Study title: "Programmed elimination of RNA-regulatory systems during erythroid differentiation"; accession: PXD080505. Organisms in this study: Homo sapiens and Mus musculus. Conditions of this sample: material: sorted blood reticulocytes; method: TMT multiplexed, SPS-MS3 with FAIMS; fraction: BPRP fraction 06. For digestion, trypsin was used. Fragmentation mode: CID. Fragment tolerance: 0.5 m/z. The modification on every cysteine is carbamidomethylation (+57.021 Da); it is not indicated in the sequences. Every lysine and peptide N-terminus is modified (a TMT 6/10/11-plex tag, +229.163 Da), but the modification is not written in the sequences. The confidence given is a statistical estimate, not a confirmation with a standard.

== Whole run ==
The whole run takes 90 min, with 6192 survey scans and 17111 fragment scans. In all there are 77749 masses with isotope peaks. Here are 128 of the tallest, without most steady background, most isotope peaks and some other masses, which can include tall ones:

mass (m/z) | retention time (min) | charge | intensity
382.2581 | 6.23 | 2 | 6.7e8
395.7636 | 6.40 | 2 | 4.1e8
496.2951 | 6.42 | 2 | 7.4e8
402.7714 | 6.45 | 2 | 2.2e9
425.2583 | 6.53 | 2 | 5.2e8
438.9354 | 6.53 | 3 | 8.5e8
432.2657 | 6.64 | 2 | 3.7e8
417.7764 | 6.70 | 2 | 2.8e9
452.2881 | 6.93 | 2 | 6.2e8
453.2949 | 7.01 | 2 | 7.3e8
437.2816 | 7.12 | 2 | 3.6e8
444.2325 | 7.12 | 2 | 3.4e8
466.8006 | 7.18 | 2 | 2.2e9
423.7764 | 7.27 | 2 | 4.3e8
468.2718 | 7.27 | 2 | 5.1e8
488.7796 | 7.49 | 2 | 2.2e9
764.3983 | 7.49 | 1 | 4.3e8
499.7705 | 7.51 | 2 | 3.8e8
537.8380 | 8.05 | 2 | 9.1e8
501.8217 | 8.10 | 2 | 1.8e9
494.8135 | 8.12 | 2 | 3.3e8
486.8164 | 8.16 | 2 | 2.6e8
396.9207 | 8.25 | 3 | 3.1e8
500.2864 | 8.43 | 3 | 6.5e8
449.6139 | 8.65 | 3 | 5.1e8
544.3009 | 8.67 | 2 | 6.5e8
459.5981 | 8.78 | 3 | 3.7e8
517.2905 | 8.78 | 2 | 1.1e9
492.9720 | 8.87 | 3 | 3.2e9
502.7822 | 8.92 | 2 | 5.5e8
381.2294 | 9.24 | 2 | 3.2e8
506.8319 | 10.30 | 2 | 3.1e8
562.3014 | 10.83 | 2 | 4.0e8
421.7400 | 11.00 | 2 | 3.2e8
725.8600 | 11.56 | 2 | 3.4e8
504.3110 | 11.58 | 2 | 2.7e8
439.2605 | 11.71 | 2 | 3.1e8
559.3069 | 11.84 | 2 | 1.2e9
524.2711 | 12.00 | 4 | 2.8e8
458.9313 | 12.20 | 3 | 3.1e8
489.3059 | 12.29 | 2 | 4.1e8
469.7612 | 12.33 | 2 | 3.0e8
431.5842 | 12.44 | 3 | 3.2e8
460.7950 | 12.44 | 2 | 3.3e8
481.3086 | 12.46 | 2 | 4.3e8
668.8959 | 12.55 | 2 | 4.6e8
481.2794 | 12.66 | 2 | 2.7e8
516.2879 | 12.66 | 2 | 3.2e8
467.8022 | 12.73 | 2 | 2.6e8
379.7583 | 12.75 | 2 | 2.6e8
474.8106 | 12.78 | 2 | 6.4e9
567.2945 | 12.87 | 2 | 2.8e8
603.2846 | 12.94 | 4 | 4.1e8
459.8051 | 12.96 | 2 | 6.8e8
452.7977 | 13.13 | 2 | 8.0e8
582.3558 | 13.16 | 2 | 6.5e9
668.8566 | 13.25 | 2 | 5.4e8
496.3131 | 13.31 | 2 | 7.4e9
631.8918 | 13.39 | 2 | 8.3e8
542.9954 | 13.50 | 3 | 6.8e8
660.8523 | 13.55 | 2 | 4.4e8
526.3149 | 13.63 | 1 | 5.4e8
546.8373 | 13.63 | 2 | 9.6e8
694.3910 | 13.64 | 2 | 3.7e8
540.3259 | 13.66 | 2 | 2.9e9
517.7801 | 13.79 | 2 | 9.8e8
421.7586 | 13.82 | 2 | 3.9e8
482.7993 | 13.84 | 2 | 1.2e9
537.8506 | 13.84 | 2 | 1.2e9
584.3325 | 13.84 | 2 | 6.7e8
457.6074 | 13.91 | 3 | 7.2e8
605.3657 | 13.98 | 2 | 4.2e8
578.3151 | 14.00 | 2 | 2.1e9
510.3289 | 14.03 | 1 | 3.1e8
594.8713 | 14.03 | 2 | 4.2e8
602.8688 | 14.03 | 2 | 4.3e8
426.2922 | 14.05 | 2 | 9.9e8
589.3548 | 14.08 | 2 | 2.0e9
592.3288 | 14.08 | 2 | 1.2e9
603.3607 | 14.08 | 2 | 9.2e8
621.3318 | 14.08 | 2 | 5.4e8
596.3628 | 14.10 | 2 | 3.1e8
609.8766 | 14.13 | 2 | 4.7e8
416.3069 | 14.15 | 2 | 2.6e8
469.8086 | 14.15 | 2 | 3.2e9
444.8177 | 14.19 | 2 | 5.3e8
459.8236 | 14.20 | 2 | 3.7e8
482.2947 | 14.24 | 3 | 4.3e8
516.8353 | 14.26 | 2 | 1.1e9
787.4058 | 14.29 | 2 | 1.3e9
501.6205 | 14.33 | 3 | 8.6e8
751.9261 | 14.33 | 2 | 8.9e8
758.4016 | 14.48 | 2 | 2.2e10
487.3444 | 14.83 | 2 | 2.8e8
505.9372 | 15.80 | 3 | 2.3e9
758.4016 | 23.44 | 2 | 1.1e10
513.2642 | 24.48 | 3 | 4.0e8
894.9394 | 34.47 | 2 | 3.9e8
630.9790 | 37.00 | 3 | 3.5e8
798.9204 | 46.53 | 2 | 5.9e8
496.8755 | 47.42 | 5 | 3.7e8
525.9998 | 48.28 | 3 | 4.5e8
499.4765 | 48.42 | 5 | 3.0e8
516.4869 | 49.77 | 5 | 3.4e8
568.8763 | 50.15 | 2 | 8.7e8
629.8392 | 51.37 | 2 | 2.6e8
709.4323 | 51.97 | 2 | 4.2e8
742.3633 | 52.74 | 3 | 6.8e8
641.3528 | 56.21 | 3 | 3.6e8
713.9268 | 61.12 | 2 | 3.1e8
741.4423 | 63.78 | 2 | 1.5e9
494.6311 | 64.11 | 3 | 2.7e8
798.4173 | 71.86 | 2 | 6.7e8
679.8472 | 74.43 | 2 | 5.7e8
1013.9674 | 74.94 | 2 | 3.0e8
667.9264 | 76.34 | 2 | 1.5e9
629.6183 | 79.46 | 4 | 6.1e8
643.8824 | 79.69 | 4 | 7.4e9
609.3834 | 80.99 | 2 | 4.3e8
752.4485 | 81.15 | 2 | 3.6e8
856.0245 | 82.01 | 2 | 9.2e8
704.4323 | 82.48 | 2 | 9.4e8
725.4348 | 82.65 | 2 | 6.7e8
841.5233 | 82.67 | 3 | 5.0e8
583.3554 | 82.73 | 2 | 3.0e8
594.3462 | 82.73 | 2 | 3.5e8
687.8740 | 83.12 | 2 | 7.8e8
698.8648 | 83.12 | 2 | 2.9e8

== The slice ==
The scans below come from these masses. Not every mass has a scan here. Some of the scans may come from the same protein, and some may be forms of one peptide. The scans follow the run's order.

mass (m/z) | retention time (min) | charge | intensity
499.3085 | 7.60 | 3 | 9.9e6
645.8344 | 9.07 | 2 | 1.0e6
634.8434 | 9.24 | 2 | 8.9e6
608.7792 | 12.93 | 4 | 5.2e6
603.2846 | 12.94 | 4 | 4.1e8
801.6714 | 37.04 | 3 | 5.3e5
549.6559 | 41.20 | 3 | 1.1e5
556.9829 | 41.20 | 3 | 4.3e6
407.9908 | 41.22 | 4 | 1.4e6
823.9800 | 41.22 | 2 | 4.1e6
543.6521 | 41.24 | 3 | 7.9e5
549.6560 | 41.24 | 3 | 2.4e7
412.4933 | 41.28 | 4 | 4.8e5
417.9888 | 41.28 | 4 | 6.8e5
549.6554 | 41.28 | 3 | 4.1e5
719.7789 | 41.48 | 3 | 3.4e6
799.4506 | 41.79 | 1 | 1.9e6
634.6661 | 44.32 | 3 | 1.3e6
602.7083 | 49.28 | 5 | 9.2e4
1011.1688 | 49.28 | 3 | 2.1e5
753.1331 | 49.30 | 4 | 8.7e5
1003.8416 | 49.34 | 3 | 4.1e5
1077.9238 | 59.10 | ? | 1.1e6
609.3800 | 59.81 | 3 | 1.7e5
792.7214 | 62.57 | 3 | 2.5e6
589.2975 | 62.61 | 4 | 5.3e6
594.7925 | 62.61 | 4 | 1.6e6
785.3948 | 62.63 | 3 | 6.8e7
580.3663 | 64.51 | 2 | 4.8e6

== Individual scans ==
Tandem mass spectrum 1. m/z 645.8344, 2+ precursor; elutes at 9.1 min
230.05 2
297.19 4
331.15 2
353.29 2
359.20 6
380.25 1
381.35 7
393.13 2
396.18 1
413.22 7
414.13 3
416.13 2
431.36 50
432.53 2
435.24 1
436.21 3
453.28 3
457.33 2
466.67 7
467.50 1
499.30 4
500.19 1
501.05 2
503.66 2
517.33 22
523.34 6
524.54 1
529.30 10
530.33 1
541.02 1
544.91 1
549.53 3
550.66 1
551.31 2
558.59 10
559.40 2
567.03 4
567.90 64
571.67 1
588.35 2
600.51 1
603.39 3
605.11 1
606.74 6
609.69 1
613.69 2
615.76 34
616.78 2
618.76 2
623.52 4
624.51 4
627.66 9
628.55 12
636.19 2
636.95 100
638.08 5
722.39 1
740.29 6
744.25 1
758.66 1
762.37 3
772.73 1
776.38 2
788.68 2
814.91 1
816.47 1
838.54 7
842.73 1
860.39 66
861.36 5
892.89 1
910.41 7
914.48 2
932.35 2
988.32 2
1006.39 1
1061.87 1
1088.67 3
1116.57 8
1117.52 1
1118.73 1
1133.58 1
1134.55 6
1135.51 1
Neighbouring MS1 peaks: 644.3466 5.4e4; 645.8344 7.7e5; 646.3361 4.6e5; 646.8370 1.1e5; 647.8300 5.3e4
Possible peptides:
  EGIPPDQQR, carrying a sodium ion in place of a proton (+21.982 Da) at an undetermined site	0.90
From: Ubiquitin-ribosomal protein eS31 fusion protein (Rps27a, P62983) (or a close relative)
Peak annotations: a1 = 331.15; b1 = 359.20; y3-H2O = 413.22; y3 = 431.36; y3 M+1 = 432.53; y8^2+ = 466.67; b3 = 529.30; b3 M+1 = 530.33; p-H2O^2+ = 636.95; y6 = 762.37; b6 = 860.39; b6 M+1 = 861.36; y8-H2O = 914.48; y8 = 932.35; b8 = 1116.57; b8 M+1 = 1117.52

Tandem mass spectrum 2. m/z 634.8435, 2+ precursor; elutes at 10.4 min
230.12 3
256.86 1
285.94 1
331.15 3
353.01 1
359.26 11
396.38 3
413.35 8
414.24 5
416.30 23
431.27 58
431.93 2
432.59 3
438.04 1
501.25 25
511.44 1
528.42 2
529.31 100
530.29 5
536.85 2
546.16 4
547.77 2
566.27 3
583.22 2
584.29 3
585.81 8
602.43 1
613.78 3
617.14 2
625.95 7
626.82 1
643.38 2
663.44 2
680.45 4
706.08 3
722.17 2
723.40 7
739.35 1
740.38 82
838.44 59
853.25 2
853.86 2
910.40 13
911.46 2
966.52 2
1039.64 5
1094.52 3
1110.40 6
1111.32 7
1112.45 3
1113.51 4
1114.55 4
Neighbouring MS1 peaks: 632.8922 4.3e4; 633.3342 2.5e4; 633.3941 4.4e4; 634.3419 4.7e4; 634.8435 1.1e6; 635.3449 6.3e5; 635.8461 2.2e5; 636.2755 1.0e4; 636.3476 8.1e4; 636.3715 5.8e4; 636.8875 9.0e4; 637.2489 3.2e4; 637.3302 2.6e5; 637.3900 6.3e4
Relative to scan 1, this peptide measures about 21.98 Da lighter. Shared peaks include scan 1's b1, b3 and y3. Moved by the same mass: scan 1's b6 to 838.44, b8 to 1094.52, y6 to 740.38, y8 to 910.40.
Possible peptides:
  EGIPPDQQR	0.99
From: Ubiquitin-ribosomal protein eS31 fusion protein (Rps27a, P62983) (or a close relative)
Peak annotations: a1 = 331.15; b1 = 359.26; b2 = 416.30; y3 = 431.27; a3 = 501.25; b3 = 529.31; b3 M+1 = 530.29; y4 = 546.16; p-H2O^2+ = 625.95; b5 = 723.40; y6 = 740.38; b6 = 838.44; y8 = 910.40; y8 M+1 = 911.46; b7 = 966.52; b8 = 1094.52

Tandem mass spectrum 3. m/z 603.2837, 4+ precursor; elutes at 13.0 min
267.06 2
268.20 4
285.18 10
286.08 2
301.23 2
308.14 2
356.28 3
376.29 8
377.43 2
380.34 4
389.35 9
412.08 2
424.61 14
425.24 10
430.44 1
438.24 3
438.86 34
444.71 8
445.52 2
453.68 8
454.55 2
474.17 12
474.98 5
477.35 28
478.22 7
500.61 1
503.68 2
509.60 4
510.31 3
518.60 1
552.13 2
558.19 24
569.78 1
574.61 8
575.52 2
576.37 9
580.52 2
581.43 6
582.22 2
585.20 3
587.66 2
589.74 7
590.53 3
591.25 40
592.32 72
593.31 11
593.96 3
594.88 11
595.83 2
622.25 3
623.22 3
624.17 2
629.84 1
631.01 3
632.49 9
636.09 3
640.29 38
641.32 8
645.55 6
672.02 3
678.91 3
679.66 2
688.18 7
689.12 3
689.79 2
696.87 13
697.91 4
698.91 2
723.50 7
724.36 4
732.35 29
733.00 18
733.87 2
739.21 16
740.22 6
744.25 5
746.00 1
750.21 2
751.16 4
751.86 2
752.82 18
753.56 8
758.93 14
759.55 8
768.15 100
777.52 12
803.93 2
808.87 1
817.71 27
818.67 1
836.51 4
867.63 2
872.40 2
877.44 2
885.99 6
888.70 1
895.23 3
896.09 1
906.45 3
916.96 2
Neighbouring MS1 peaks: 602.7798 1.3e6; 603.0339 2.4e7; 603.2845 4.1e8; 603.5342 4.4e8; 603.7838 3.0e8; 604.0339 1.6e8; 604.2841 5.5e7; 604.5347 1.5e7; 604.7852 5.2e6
Possible peptides:
  SCDFHAAENNEEHYTK	0.99
From: Protein 4.2 (Epb42, P49222)
Peak annotations: y1 = 376.29; y1 M+1 = 377.43; y4^2+ = 389.35; b5^2+ = 438.86; b6^2+ = 474.17; y2 or b2 = 477.35; y12^3+ = 558.19; b13^3+ = 591.25; b3 = 592.32; b3 M+1 = 593.31; y8^2+ = 632.49; y3 = 640.29; y3 M+1 = 641.32; y9^2+ = 696.87; y10^2+ = 732.35; b4 = 739.21; b4 M+1 = 740.22; b11^2+ = 752.82; y11-H2O^2+ = 758.93; y11^2+ = 768.15; y4 = 777.52; b12^2+ = 817.71; y12^2+ = 836.51; b13^2+ = 885.99; y5 = 906.45

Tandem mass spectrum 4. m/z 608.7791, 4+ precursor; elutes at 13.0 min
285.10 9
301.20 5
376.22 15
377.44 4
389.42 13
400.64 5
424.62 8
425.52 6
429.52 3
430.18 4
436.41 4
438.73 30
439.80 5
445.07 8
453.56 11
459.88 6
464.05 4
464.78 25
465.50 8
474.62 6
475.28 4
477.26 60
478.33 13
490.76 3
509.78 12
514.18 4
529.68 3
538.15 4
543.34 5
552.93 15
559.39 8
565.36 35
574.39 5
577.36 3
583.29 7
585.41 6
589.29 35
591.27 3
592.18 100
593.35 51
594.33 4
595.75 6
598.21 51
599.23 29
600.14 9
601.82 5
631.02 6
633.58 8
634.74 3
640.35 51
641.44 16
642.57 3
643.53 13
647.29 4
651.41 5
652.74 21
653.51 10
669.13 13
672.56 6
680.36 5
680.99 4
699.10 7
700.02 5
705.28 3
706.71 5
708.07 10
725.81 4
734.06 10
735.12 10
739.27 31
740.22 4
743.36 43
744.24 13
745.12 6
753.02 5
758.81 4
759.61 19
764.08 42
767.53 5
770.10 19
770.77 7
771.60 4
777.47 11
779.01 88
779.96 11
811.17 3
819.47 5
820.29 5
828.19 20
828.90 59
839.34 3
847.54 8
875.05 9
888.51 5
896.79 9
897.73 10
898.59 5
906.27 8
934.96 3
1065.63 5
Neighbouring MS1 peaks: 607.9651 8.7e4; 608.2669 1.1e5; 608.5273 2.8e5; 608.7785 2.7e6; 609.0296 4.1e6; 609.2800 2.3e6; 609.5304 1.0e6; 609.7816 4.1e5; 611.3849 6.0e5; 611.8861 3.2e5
Possible peptides: unknown

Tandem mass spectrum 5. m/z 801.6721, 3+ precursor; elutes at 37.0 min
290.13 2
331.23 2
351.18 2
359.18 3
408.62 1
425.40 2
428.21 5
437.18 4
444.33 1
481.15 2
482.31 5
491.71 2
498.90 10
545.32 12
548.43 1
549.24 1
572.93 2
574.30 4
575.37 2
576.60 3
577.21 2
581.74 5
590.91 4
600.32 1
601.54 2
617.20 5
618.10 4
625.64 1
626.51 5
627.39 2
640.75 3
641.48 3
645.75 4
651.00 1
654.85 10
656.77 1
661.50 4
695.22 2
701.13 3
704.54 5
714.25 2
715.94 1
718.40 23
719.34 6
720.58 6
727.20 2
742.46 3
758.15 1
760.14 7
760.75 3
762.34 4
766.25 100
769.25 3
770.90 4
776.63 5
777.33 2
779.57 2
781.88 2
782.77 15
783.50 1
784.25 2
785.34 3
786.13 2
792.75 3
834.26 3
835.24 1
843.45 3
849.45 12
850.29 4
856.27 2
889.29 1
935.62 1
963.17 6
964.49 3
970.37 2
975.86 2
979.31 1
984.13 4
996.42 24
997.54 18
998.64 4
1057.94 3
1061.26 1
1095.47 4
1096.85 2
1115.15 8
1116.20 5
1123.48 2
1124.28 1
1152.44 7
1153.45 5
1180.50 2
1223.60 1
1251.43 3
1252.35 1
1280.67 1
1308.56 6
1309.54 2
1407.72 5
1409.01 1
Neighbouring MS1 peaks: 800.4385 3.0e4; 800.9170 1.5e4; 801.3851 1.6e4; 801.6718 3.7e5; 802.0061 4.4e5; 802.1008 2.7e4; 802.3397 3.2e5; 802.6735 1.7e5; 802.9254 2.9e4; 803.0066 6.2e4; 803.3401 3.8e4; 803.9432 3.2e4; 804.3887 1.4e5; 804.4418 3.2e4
Possible peptides:
  ECP(ox)SDECGAGVFMGSHFDR	0.70
  none of these	0.30
From: Ubiquitin-ribosomal protein eS31 fusion protein (Rps27a, P62983), if the peptide is right
Peak annotations: b1 = 359.18; y3 = 437.18; y8^2+ = 498.90; y4 = 574.30; y4 M+1 = 575.37; y12^2+ = 640.75; b10^2+ = 654.85; y6 = 718.40; y14^2+ = 785.34; y7 = 849.45; y7 M+1 = 850.29; b16^2+ = 984.13; y8 = 996.42; y8 M+1 = 997.54; b18^2+ = 1115.15; b7 = 1123.48; b7 M+1 = 1124.28; b8 = 1180.50; y11 = 1223.60; b9 = 1251.43; b9 M+1 = 1252.35; b10 = 1308.56; b10 M+1 = 1309.54; b11 = 1407.72

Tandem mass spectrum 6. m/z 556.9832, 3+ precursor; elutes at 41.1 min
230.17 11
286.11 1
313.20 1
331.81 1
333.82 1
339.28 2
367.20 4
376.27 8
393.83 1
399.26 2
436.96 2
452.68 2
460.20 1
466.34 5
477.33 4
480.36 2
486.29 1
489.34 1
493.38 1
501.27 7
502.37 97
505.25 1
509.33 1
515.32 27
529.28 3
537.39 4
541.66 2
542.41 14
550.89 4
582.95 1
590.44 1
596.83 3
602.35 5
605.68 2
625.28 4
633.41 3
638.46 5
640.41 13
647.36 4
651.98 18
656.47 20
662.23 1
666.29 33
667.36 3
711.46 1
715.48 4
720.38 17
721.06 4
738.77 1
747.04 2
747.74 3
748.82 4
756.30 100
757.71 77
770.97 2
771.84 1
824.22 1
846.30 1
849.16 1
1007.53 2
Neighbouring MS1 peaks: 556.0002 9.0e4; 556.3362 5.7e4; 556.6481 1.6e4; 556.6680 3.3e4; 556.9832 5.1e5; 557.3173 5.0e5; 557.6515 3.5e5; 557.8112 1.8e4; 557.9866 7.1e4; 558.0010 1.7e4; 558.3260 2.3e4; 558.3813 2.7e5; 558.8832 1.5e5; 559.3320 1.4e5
Possible peptides:
  HVAEVLEYTK and a sodium ion in place of a proton (+21.982 Da), position not fixed by the fragments	0.90
From: Eukaryotic translation initiation factor 2 subunit 1 (Eif2s1, Q6ZWX6)
Peak annotations: y2-H2O^2+ = 230.17; a1 = 339.28; b1 = 367.20; y1 = 376.27; b2 = 466.34; y2 = 477.33; y6^2+ = 502.37; b7^2+ = 515.32; b3 = 537.39; b8^2+ = 596.83; y8^2+ = 602.35; y3 = 640.41; b9^2+ = 647.36; y9^2+ = 651.98; b4 = 666.29; b4 M+1 = 667.36

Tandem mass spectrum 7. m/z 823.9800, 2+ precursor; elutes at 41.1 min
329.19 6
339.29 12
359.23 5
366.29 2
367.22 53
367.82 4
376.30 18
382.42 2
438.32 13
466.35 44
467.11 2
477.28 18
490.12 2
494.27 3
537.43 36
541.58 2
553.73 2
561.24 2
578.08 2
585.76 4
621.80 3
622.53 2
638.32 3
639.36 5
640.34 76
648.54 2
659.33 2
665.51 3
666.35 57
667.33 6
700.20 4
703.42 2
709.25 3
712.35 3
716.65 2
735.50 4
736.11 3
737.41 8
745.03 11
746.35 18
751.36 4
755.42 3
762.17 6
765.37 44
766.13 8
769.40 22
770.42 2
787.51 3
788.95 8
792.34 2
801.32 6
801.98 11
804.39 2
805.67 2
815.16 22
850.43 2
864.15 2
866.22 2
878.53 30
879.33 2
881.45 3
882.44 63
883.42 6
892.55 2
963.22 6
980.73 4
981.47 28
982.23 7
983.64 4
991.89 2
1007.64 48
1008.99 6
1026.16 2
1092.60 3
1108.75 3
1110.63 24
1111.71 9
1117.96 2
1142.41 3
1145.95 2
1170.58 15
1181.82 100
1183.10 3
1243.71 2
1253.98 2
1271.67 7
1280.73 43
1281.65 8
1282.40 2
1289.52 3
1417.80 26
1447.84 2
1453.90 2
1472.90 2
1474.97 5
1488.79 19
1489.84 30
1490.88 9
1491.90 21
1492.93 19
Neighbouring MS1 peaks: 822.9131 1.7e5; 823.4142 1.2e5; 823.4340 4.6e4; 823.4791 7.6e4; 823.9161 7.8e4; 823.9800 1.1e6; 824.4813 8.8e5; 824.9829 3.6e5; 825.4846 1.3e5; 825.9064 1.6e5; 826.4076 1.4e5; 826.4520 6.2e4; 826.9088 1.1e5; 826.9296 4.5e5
Compared with scan 6, the neutral mass is about 21.98 Da lighter. Shared peaks include that scan's b1, b2, b3, b4, y1, y2 and y3.
Possible peptides:
  HVAEVLEYTK	0.99
From: Eukaryotic translation initiation factor 2 subunit 1 (Eif2s1, Q6ZWX6)
Peak annotations: a1 = 339.29; y1-NH3 = 359.23; b1 = 367.22; y1 = 376.30; a2 = 438.32; b2 = 466.35; y2 = 477.28; b3 = 537.43; a4 = 638.32; y3 = 640.34; b4 = 666.35; b4 M+1 = 667.33; a5 = 737.41; y4-H2O = 751.36; b5 = 765.37; y4 = 769.40; y4 M+1 = 770.42; p-H2O^2+ = 815.16; b6 = 878.53; b6 M+1 = 879.33; y5 = 882.44; y5 M+1 = 883.42; y6 = 981.47; b7 = 1007.64; y7-H2O = 1092.60; y7 = 1110.63; y7 M+1 = 1111.71; b8 = 1170.58; y8 = 1181.82; b9 = 1271.67; y9 = 1280.73; y9 M+1 = 1281.65

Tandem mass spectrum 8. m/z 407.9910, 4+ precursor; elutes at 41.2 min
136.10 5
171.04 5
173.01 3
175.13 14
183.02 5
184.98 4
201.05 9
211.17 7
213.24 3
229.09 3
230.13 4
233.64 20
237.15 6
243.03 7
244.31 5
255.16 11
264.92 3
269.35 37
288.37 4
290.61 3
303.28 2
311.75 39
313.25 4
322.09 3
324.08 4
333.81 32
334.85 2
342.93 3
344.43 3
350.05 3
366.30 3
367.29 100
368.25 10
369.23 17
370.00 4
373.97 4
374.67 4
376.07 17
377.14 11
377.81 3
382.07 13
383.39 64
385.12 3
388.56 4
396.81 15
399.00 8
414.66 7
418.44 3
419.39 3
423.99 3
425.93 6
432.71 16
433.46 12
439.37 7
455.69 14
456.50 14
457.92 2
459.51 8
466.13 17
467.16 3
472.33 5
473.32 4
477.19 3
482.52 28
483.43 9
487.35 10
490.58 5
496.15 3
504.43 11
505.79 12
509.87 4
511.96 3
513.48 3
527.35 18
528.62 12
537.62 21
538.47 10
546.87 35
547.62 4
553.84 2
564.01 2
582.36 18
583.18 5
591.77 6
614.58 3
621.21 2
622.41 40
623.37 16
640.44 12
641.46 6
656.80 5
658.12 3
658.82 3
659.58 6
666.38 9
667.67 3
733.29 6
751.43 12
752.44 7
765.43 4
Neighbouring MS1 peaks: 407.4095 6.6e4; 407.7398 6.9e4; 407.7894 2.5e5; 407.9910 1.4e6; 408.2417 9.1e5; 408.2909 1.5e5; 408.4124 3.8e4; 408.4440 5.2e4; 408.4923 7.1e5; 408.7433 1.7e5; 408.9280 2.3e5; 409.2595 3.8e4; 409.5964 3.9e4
Relative to scan 7, the neutral mass is about 18.01 Da lighter. Recurring here: scan 7's b1, b2, b4 and b5. Moved by the same mass: that scan's y2 to 459.51, y3 to 622.41, y4 to 751.43.
Possible peptides:
  HVAEVLEYT(-h2o)K	0.90
From: Eukaryotic translation initiation factor 2 subunit 1 (Eif2s1, Q6ZWX6)
Peak annotations: Imm-Y = 136.10; b2^2+ = 233.64; b3^2+ = 269.35; y3^2+ = 311.75; b4^2+ = 333.81; b1 = 367.29; b1 M+1 = 368.25; b5^2+ = 383.39; y5^2+ = 432.71; y2 = 459.51; b2 = 466.13; b2 M+1 = 467.16; y6^2+ = 482.52; b7^2+ = 504.43; y7^2+ = 546.87; y8^2+ = 582.36; y3 = 622.41; y3 M+1 = 623.37; b4 = 666.38; y4 = 751.43; y4 M+1 = 752.44; b5 = 765.43

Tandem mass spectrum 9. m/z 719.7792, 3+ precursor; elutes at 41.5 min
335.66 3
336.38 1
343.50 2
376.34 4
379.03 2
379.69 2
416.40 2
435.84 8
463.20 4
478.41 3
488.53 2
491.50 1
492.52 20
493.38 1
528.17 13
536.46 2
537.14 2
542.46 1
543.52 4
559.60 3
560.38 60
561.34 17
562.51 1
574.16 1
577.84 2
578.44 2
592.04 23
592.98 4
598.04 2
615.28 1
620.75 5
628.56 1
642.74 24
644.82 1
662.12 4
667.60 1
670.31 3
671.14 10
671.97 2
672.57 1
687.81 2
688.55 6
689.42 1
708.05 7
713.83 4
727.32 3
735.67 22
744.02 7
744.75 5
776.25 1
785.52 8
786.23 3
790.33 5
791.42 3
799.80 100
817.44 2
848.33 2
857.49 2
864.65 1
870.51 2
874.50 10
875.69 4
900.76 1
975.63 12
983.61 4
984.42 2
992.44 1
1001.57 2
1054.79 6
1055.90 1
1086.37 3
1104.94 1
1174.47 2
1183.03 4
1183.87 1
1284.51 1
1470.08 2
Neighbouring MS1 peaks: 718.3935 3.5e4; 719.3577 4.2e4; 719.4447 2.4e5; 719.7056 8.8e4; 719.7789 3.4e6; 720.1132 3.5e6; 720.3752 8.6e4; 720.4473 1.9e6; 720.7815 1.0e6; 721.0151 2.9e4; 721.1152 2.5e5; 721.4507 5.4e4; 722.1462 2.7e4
Possible peptides:
  KVALIAQTGEQPSK	0.99
From: Protein 4.2 (Epb42, P49222)
Peak annotations: y1 = 376.34; b4^2+ = 435.84; y2 = 463.20; y7^2+ = 488.53; b5^2+ = 492.52; b6^2+ = 528.17; a1 = 559.60; y3 = 560.38; y3 M+1 = 561.34; b7^2+ = 592.04; b8^2+ = 642.74; b9-H2O^2+ = 662.12; b9^2+ = 671.14; y4 = 688.55; y4 M+1 = 689.42; p-H2O^3+ = 713.83; b10^2+ = 735.67; y13^2+ = 786.23; b11^2+ = 799.80; b4 = 870.51; y6 = 874.50; y6 M+1 = 875.69; y7 = 975.63; b5 = 983.61; b5 M+1 = 984.42; b6 = 1054.79; b6 M+1 = 1055.90; b7 = 1183.03; b7 M+1 = 1183.87

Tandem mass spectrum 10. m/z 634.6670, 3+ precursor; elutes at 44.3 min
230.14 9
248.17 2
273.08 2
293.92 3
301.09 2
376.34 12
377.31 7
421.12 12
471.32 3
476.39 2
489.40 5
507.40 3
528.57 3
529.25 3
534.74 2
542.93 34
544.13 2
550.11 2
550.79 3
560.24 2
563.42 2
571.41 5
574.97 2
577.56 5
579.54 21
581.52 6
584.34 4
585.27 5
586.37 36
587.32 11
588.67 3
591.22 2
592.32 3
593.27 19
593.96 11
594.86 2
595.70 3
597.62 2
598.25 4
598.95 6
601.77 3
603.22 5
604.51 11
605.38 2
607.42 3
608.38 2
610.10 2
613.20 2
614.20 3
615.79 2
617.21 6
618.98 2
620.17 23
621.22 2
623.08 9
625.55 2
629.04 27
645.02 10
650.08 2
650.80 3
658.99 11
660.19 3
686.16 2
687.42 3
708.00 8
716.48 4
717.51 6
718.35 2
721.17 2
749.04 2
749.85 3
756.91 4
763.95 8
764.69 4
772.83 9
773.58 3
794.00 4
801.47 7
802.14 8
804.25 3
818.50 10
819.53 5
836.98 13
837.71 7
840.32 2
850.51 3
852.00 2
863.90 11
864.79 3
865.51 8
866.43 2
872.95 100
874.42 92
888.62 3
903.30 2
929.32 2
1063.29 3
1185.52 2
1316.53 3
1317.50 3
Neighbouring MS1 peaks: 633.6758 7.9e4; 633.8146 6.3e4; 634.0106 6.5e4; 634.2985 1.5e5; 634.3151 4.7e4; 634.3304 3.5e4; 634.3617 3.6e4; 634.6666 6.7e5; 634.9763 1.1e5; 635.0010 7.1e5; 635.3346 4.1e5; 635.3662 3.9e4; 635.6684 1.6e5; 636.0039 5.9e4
Possible peptides:
  AGLNCSTETMPIK + a sodium ion in place of a proton (+21.982 Da) (site open)	0.90
From: Eukaryotic translation initiation factor 2 subunit 1 (Eif2s1, Q6ZWX6)
Peak annotations: b1 = 301.09; y1 = 376.34; y2 = 489.40; b8^2+ = 542.93; y8^2+ = 579.54; b4 = 585.27; y3 = 586.37; y3 M+1 = 587.32; b9^2+ = 593.27; p-H2O^3+ = 629.04; b10^2+ = 658.99; y10^2+ = 716.48; y4 = 717.51; y4 M+1 = 718.35; y11^2+ = 772.83; y5 = 818.50; y5 M+1 = 819.53; b9 = 1185.52; b10 = 1316.53; y9 = 1317.50

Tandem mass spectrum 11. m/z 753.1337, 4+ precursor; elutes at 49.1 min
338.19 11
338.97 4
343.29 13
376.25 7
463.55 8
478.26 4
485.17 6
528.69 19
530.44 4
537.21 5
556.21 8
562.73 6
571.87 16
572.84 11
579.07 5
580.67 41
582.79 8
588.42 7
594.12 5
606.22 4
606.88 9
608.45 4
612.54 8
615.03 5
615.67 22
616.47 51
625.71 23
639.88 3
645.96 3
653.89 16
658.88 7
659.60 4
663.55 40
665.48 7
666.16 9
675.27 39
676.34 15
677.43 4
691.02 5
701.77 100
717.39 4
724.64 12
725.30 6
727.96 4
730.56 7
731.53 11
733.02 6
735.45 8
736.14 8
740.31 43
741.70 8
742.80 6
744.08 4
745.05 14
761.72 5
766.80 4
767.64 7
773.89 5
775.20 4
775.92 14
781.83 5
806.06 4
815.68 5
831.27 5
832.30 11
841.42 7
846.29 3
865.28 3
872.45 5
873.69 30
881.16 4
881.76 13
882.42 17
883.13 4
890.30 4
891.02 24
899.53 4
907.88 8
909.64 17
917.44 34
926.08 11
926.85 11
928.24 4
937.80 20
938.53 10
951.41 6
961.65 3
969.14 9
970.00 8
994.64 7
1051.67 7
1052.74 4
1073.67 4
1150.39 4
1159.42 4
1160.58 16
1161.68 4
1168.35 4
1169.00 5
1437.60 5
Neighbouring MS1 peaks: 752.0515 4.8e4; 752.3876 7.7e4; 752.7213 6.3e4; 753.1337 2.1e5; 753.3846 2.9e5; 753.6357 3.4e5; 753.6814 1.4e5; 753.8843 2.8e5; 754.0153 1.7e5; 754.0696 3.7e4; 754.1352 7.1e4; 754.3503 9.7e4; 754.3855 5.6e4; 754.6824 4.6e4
Possible peptides:
  IPSVTSGTTSSSNTMVAPTDGNPDSK	0.99
From: FRY like transcription coactivator (Fryl, F8VQ05)
Peak annotations: y4^2+ = 338.19; b1 = 343.29; y1 = 376.25; y9^2+ or b10^2+ = 580.67; b4-H2O = 608.45; y4 = 675.27; y4 M+1 = 676.34; b13^2+ = 724.64; y6 = 846.29; y15^2+ = 882.42; b17^2+ = 926.08; y17^2+ = 969.14; b10 = 1160.58; b10 M+1 = 1161.68

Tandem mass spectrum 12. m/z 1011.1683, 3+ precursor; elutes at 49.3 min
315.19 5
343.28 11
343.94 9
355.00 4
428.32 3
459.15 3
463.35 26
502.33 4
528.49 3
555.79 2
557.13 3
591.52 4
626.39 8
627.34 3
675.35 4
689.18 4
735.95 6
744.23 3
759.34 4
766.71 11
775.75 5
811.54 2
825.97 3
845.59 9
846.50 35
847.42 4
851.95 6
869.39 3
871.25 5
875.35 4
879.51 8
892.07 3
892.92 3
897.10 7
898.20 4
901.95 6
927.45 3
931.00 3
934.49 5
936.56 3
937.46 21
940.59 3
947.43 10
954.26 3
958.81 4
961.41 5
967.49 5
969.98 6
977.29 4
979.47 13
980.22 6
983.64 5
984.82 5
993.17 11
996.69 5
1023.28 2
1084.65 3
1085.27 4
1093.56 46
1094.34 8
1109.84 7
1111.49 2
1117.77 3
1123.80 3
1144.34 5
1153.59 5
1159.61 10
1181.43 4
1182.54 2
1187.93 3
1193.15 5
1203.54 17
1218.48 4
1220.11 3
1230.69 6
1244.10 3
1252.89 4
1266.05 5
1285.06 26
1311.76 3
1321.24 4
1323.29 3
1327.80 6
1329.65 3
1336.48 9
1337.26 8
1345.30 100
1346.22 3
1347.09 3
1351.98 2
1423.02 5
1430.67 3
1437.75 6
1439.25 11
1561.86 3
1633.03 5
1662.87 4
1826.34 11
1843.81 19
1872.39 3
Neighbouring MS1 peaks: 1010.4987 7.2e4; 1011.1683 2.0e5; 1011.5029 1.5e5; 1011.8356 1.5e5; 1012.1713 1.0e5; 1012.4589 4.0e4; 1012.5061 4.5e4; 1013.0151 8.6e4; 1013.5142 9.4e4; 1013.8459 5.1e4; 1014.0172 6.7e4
Relative to scan 11, the neutral mass is about 21.98 Da heavier. Shared peaks include scan 11's b1, y4 and y6. Moved by the same mass, divided by the ion's charge: scan 11's y15^2+ to 892.92, y17^2+ to 980.22.
Possible peptides:
  IPSVTSGTTSSSNTMVAPTDGNPDSK with a sodium ion in place of a proton (+21.982 Da); the site is not settled	0.90
From: FRY like transcription coactivator (Fryl, F8VQ05)
Peak annotations: a1 = 315.19; b1 = 343.28; y2 = 463.35; b4 = 626.39; b4 M+1 = 627.34; y4 = 675.35; b14-H2O^2+ = 766.71; y6 = 846.50; y6 M+1 = 847.42; y15^2+ = 892.92; y16^2+ = 936.56; y17^2+ = 980.22; y7 = 983.64; b20^2+ = 1093.56; y22^2+ = 1203.54; b24^2+ = 1285.06; y25-H2O^2+ or y25-NH3^2+ = 1336.48; y25^2+ = 1345.30; b15-H2O = 1662.87

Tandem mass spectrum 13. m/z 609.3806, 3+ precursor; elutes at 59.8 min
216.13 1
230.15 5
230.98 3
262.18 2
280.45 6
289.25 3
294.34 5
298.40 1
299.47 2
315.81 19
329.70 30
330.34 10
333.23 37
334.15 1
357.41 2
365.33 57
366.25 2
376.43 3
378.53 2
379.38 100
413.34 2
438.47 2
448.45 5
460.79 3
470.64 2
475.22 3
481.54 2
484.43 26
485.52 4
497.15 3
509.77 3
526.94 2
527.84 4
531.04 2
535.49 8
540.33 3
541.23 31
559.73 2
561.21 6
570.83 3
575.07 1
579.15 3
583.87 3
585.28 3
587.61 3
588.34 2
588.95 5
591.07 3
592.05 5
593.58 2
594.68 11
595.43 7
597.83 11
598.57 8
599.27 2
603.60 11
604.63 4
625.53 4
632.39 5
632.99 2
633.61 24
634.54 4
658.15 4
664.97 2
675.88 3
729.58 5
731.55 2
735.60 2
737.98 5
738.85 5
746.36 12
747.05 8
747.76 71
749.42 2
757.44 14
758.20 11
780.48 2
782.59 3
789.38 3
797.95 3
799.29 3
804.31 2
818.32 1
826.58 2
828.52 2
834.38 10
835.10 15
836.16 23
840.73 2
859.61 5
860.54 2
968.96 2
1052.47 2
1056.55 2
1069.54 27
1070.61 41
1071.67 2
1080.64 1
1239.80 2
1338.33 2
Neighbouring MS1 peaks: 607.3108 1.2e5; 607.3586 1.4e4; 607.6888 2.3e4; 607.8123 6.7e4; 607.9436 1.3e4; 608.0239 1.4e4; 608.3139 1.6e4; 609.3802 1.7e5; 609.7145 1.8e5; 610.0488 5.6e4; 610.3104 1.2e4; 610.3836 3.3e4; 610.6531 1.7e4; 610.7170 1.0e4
Possible peptides:
  KAVPLINAIDTGR	0.99
From: COMM domain-containing protein 10 (Commd10, Q8JZY2)
Peak annotations: b2^2+ = 329.70; y3 = 333.23; b3^2+ = 379.38; b5^2+ = 484.43; y10^2+ = 535.49; b6^2+ = 541.23; y5 = 561.21; b7^2+ = 597.83; p-H2O^3+ = 603.60; y6 = 632.39; b8^2+ = 633.61; a3 = 729.58; y7 = 746.36; b10^2+ = 747.76; b3 = 757.44; b11^2+ = 797.95; y8 = 859.61; y8 M+1 = 860.54; y10 = 1069.54; y12 = 1239.80

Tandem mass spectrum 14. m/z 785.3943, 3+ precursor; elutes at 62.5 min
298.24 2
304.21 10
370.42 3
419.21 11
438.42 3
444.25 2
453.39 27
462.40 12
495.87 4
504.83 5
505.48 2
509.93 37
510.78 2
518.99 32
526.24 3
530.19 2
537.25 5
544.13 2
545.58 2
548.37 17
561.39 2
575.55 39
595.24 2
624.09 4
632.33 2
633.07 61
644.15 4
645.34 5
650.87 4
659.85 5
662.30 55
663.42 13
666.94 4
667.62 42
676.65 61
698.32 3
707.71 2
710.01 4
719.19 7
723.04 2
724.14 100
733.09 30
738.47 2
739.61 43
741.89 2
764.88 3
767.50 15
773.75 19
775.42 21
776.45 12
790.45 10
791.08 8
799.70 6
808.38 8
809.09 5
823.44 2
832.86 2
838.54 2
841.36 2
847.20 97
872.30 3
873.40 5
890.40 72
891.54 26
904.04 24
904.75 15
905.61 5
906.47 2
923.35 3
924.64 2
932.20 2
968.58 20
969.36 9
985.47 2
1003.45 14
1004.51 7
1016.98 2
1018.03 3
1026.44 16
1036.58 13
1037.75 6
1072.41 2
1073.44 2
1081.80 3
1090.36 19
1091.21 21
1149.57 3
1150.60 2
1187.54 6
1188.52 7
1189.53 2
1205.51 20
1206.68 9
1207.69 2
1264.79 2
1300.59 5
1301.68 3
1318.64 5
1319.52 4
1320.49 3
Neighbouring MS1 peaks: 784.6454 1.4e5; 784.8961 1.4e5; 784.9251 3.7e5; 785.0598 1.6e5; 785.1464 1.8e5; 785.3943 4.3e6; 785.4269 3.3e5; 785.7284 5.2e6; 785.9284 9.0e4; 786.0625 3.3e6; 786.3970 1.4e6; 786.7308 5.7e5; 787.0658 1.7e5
Possible peptides:
  HAVSDPSILDSLDLNEDER	0.99
From: Eukaryotic translation initiation factor 2 subunit 1 (Eif2s1, Q6ZWX6)
Peak annotations: y2 = 304.21; y3 = 419.21; b2 = 438.42; b7^2+ = 462.40; b8^2+ = 518.99; y4 = 548.37; b9^2+ = 575.55; b10^2+ = 633.07; y11^2+ = 659.85; y5 = 662.30; y5 M+1 = 663.42; b11-H2O^2+ = 667.62; b11^2+ = 676.65; b12-H2O^2+ = 724.14; b12^2+ = 733.09; b5 = 739.61; y6 = 775.42; y6 M+1 = 776.45; b13^2+ = 790.45; y14^2+ = 808.38; b14^2+ = 847.20; y7-NH3 = 873.40; y7 = 890.40; y7 M+1 = 891.54; b15^2+ = 904.04; b16^2+ = 968.58; y8 = 1003.45; y8 M+1 = 1004.51; b17^2+ = 1026.44; b8 = 1036.58; b8 M+1 = 1037.75; b18^2+ or y9 = 1090.36; b9 = 1149.57; b9 M+1 = 1150.60; y10-H2O = 1187.54; y10-NH3 = 1188.52; y10-NH3 M+1 = 1189.53; y10 = 1205.51; y10 M+1 = 1206.68; b10 = 1264.79; y11-H2O = 1300.59; y11-H2O M+1 = 1301.68; y11 = 1318.64; y11 M+1 = 1319.52

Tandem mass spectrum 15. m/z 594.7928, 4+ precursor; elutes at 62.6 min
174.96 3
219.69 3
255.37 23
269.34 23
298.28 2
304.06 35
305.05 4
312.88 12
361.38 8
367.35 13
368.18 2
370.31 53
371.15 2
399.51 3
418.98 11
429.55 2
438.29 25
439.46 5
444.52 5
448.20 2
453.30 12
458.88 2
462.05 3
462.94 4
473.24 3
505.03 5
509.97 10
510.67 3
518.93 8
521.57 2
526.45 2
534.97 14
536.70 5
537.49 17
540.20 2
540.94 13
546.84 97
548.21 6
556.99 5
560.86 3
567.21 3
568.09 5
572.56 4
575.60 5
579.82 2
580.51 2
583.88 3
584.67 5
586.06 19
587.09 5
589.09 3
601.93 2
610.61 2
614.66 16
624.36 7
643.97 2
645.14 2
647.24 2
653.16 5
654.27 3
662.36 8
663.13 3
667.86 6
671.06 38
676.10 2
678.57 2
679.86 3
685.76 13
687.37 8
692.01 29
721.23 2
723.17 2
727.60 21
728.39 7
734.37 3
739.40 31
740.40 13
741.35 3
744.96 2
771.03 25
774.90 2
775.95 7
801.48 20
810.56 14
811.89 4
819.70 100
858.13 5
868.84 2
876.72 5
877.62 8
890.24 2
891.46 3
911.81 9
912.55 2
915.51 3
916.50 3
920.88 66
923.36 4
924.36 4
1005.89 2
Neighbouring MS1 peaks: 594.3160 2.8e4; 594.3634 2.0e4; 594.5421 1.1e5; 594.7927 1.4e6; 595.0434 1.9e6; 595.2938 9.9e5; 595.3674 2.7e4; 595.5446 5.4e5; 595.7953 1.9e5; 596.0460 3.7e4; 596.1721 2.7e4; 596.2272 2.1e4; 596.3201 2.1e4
Against scan 14, this peptide measures about 21.98 Da heavier. Recurring here: that scan's b2, b5, y2 and y4. Moved by the same mass, divided by the ion's charge: scan 14's b11^2+ to 687.37, b13^2+ to 801.48, y11^2+ to 671.06, y14^2+ to 819.70.
Possible peptides:
  HAVSDPSILDSLDLNEDER with a sodium ion in place of a proton (+21.982 Da); the site is not settled	0.90
From: Eukaryotic translation initiation factor 2 subunit 1 (Eif2s1, Q6ZWX6)
Peak annotations: b3^2+ = 269.34; y2 = 304.06; b4^2+ = 312.88; b1 = 367.35; b1 M+1 = 368.18; b5^2+ = 370.31; b6^2+ or y3 = 418.98; b2 = 438.29; b2 M+1 = 439.46; b3 = 537.49; y4 = 548.21; y10^2+ = 614.66; b4 = 624.36; y11^2+ = 671.06; b11^2+ = 687.37; y12^2+ = 727.60; b5 = 739.40; b5 M+1 = 740.40; y13^2+ = 771.03; b13^2+ = 801.48; y14-H2O^2+ = 810.56; y14^2+ = 819.70; y16^2+ = 920.88; b7 = 923.36

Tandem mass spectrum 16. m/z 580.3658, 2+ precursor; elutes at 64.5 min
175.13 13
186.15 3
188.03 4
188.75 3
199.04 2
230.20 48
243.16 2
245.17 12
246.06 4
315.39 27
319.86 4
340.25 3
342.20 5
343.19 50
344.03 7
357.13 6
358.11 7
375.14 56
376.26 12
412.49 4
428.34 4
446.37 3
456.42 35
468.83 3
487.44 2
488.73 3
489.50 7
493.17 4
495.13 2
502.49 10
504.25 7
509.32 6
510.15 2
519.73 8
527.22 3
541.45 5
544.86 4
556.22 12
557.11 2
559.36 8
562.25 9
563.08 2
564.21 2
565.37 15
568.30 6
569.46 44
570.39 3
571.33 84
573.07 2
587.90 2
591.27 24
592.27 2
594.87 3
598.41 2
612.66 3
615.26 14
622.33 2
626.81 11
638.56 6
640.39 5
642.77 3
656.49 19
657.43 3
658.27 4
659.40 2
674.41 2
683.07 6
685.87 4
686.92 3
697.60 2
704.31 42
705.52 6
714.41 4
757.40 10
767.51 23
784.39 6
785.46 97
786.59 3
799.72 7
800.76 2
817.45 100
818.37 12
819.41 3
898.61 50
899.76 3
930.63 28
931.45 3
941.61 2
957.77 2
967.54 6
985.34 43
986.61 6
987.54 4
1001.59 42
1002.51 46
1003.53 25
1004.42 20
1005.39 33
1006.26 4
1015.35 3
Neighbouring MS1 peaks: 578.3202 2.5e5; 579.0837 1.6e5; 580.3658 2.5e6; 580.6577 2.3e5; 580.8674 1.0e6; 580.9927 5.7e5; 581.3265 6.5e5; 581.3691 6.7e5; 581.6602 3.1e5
Possible peptides:
  ILLSELSR	0.98
From: Eukaryotic translation initiation factor 2 subunit 1 (Eif2s1, Q6ZWX6) (or a close relative)
Peak annotations: y1 = 175.13; y2-NH3 = 245.17; a1 = 315.39; b1 = 343.19; y3 = 375.14; y3 M+1 = 376.26; a2 = 428.34; b2 = 456.42; y4 = 504.25; a3 = 541.45; b3 = 569.46; b3 M+1 = 570.39; p-H2O^2+ = 571.33; y5 = 591.27; y5 M+1 = 592.27; b4 = 656.49; b4 M+1 = 657.43; y6 = 704.31; a5 = 757.40; b5-H2O = 767.51; b5 = 785.46; b5 M+1 = 786.59; y7 = 817.45; y7 M+1 = 818.37; b6 = 898.61; b6 M+1 = 899.76; b7-H2O = 967.54; b7 = 985.34

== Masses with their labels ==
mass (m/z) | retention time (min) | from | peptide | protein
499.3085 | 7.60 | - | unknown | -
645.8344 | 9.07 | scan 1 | EGIPPDQQR, carrying a sodium ion in place of a proton (+21.982 Da) at an undetermined site | Rps27a (or a close relative)
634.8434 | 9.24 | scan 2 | EGIPPDQQR | Rps27a (or a close relative)
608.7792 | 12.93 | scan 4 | unknown | -
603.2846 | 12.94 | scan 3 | SCDFHAAENNEEHYTK | Epb42
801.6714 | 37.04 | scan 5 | ECP(ox)SDECGAGVFMGSHFDR (uncertain) | Rps27a, if the peptide is right
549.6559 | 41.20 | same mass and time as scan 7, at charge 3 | HVAEVLEYTK | Eif2s1
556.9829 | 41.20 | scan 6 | HVAEVLEYTK + a sodium ion in place of a proton (+21.982 Da) (site open) | Eif2s1
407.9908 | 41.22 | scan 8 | HVAEVLEYT(-h2o)K | Eif2s1
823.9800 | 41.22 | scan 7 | HVAEVLEYTK | Eif2s1
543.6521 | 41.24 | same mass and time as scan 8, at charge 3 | HVAEVLEYT(-h2o)K | Eif2s1
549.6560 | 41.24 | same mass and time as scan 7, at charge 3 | HVAEVLEYTK | Eif2s1
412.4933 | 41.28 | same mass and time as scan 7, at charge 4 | HVAEVLEYTK | Eif2s1
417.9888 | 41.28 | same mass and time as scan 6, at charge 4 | HVAEVLEYTK with a sodium ion in place of a proton (+21.982 Da); the site is not settled | Eif2s1
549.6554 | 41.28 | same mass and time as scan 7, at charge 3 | HVAEVLEYTK | Eif2s1
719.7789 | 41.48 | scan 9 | KVALIAQTGEQPSK | Epb42
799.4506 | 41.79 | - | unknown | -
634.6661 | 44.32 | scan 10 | AGLNCSTETMPIK and a sodium ion in place of a proton (+21.982 Da), position not fixed by the fragments | Eif2s1
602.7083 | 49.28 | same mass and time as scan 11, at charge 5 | IPSVTSGTTSSSNTMVAPTDGNPDSK | Fryl
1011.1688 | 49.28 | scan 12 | IPSVTSGTTSSSNTMVAPTDGNPDSK + a sodium ion in place of a proton (+21.982 Da) (site open) | Fryl
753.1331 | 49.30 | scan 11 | IPSVTSGTTSSSNTMVAPTDGNPDSK | Fryl
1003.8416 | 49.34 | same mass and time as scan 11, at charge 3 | IPSVTSGTTSSSNTMVAPTDGNPDSK | Fryl
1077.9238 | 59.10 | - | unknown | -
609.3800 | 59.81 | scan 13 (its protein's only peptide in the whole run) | KAVPLINAIDTGR | Commd10 (rests on one peptide)
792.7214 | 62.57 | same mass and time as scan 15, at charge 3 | HAVSDPSILDSLDLNEDER with a sodium ion in place of a proton (+21.982 Da) (unlocalised) | Eif2s1
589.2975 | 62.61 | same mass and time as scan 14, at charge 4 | HAVSDPSILDSLDLNEDER | Eif2s1
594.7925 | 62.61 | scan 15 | HAVSDPSILDSLDLNEDER, carrying a sodium ion in place of a proton (+21.982 Da) at an undetermined site | Eif2s1
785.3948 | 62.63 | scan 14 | HAVSDPSILDSLDLNEDER | Eif2s1
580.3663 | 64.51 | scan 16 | ILLSELSR | Eif2s1 (or a close relative)

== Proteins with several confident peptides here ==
- Scans 3 and 9: 2 peptides of Protein 4.2 (Epb42, P49222). These scans cover residues 9-24 and 58-71 of its 691 residues.
- Scans 6, 7, 8, 10, 14, 15 and 16: 4 peptides of Eukaryotic translation initiation factor 2 subunit 1 (Eif2s1, Q6ZWX6). These scans cover residues 46-53, 114-123, 155-173 and 214-226 of its 315 residues. 1 of the peptides could also come from a close relative.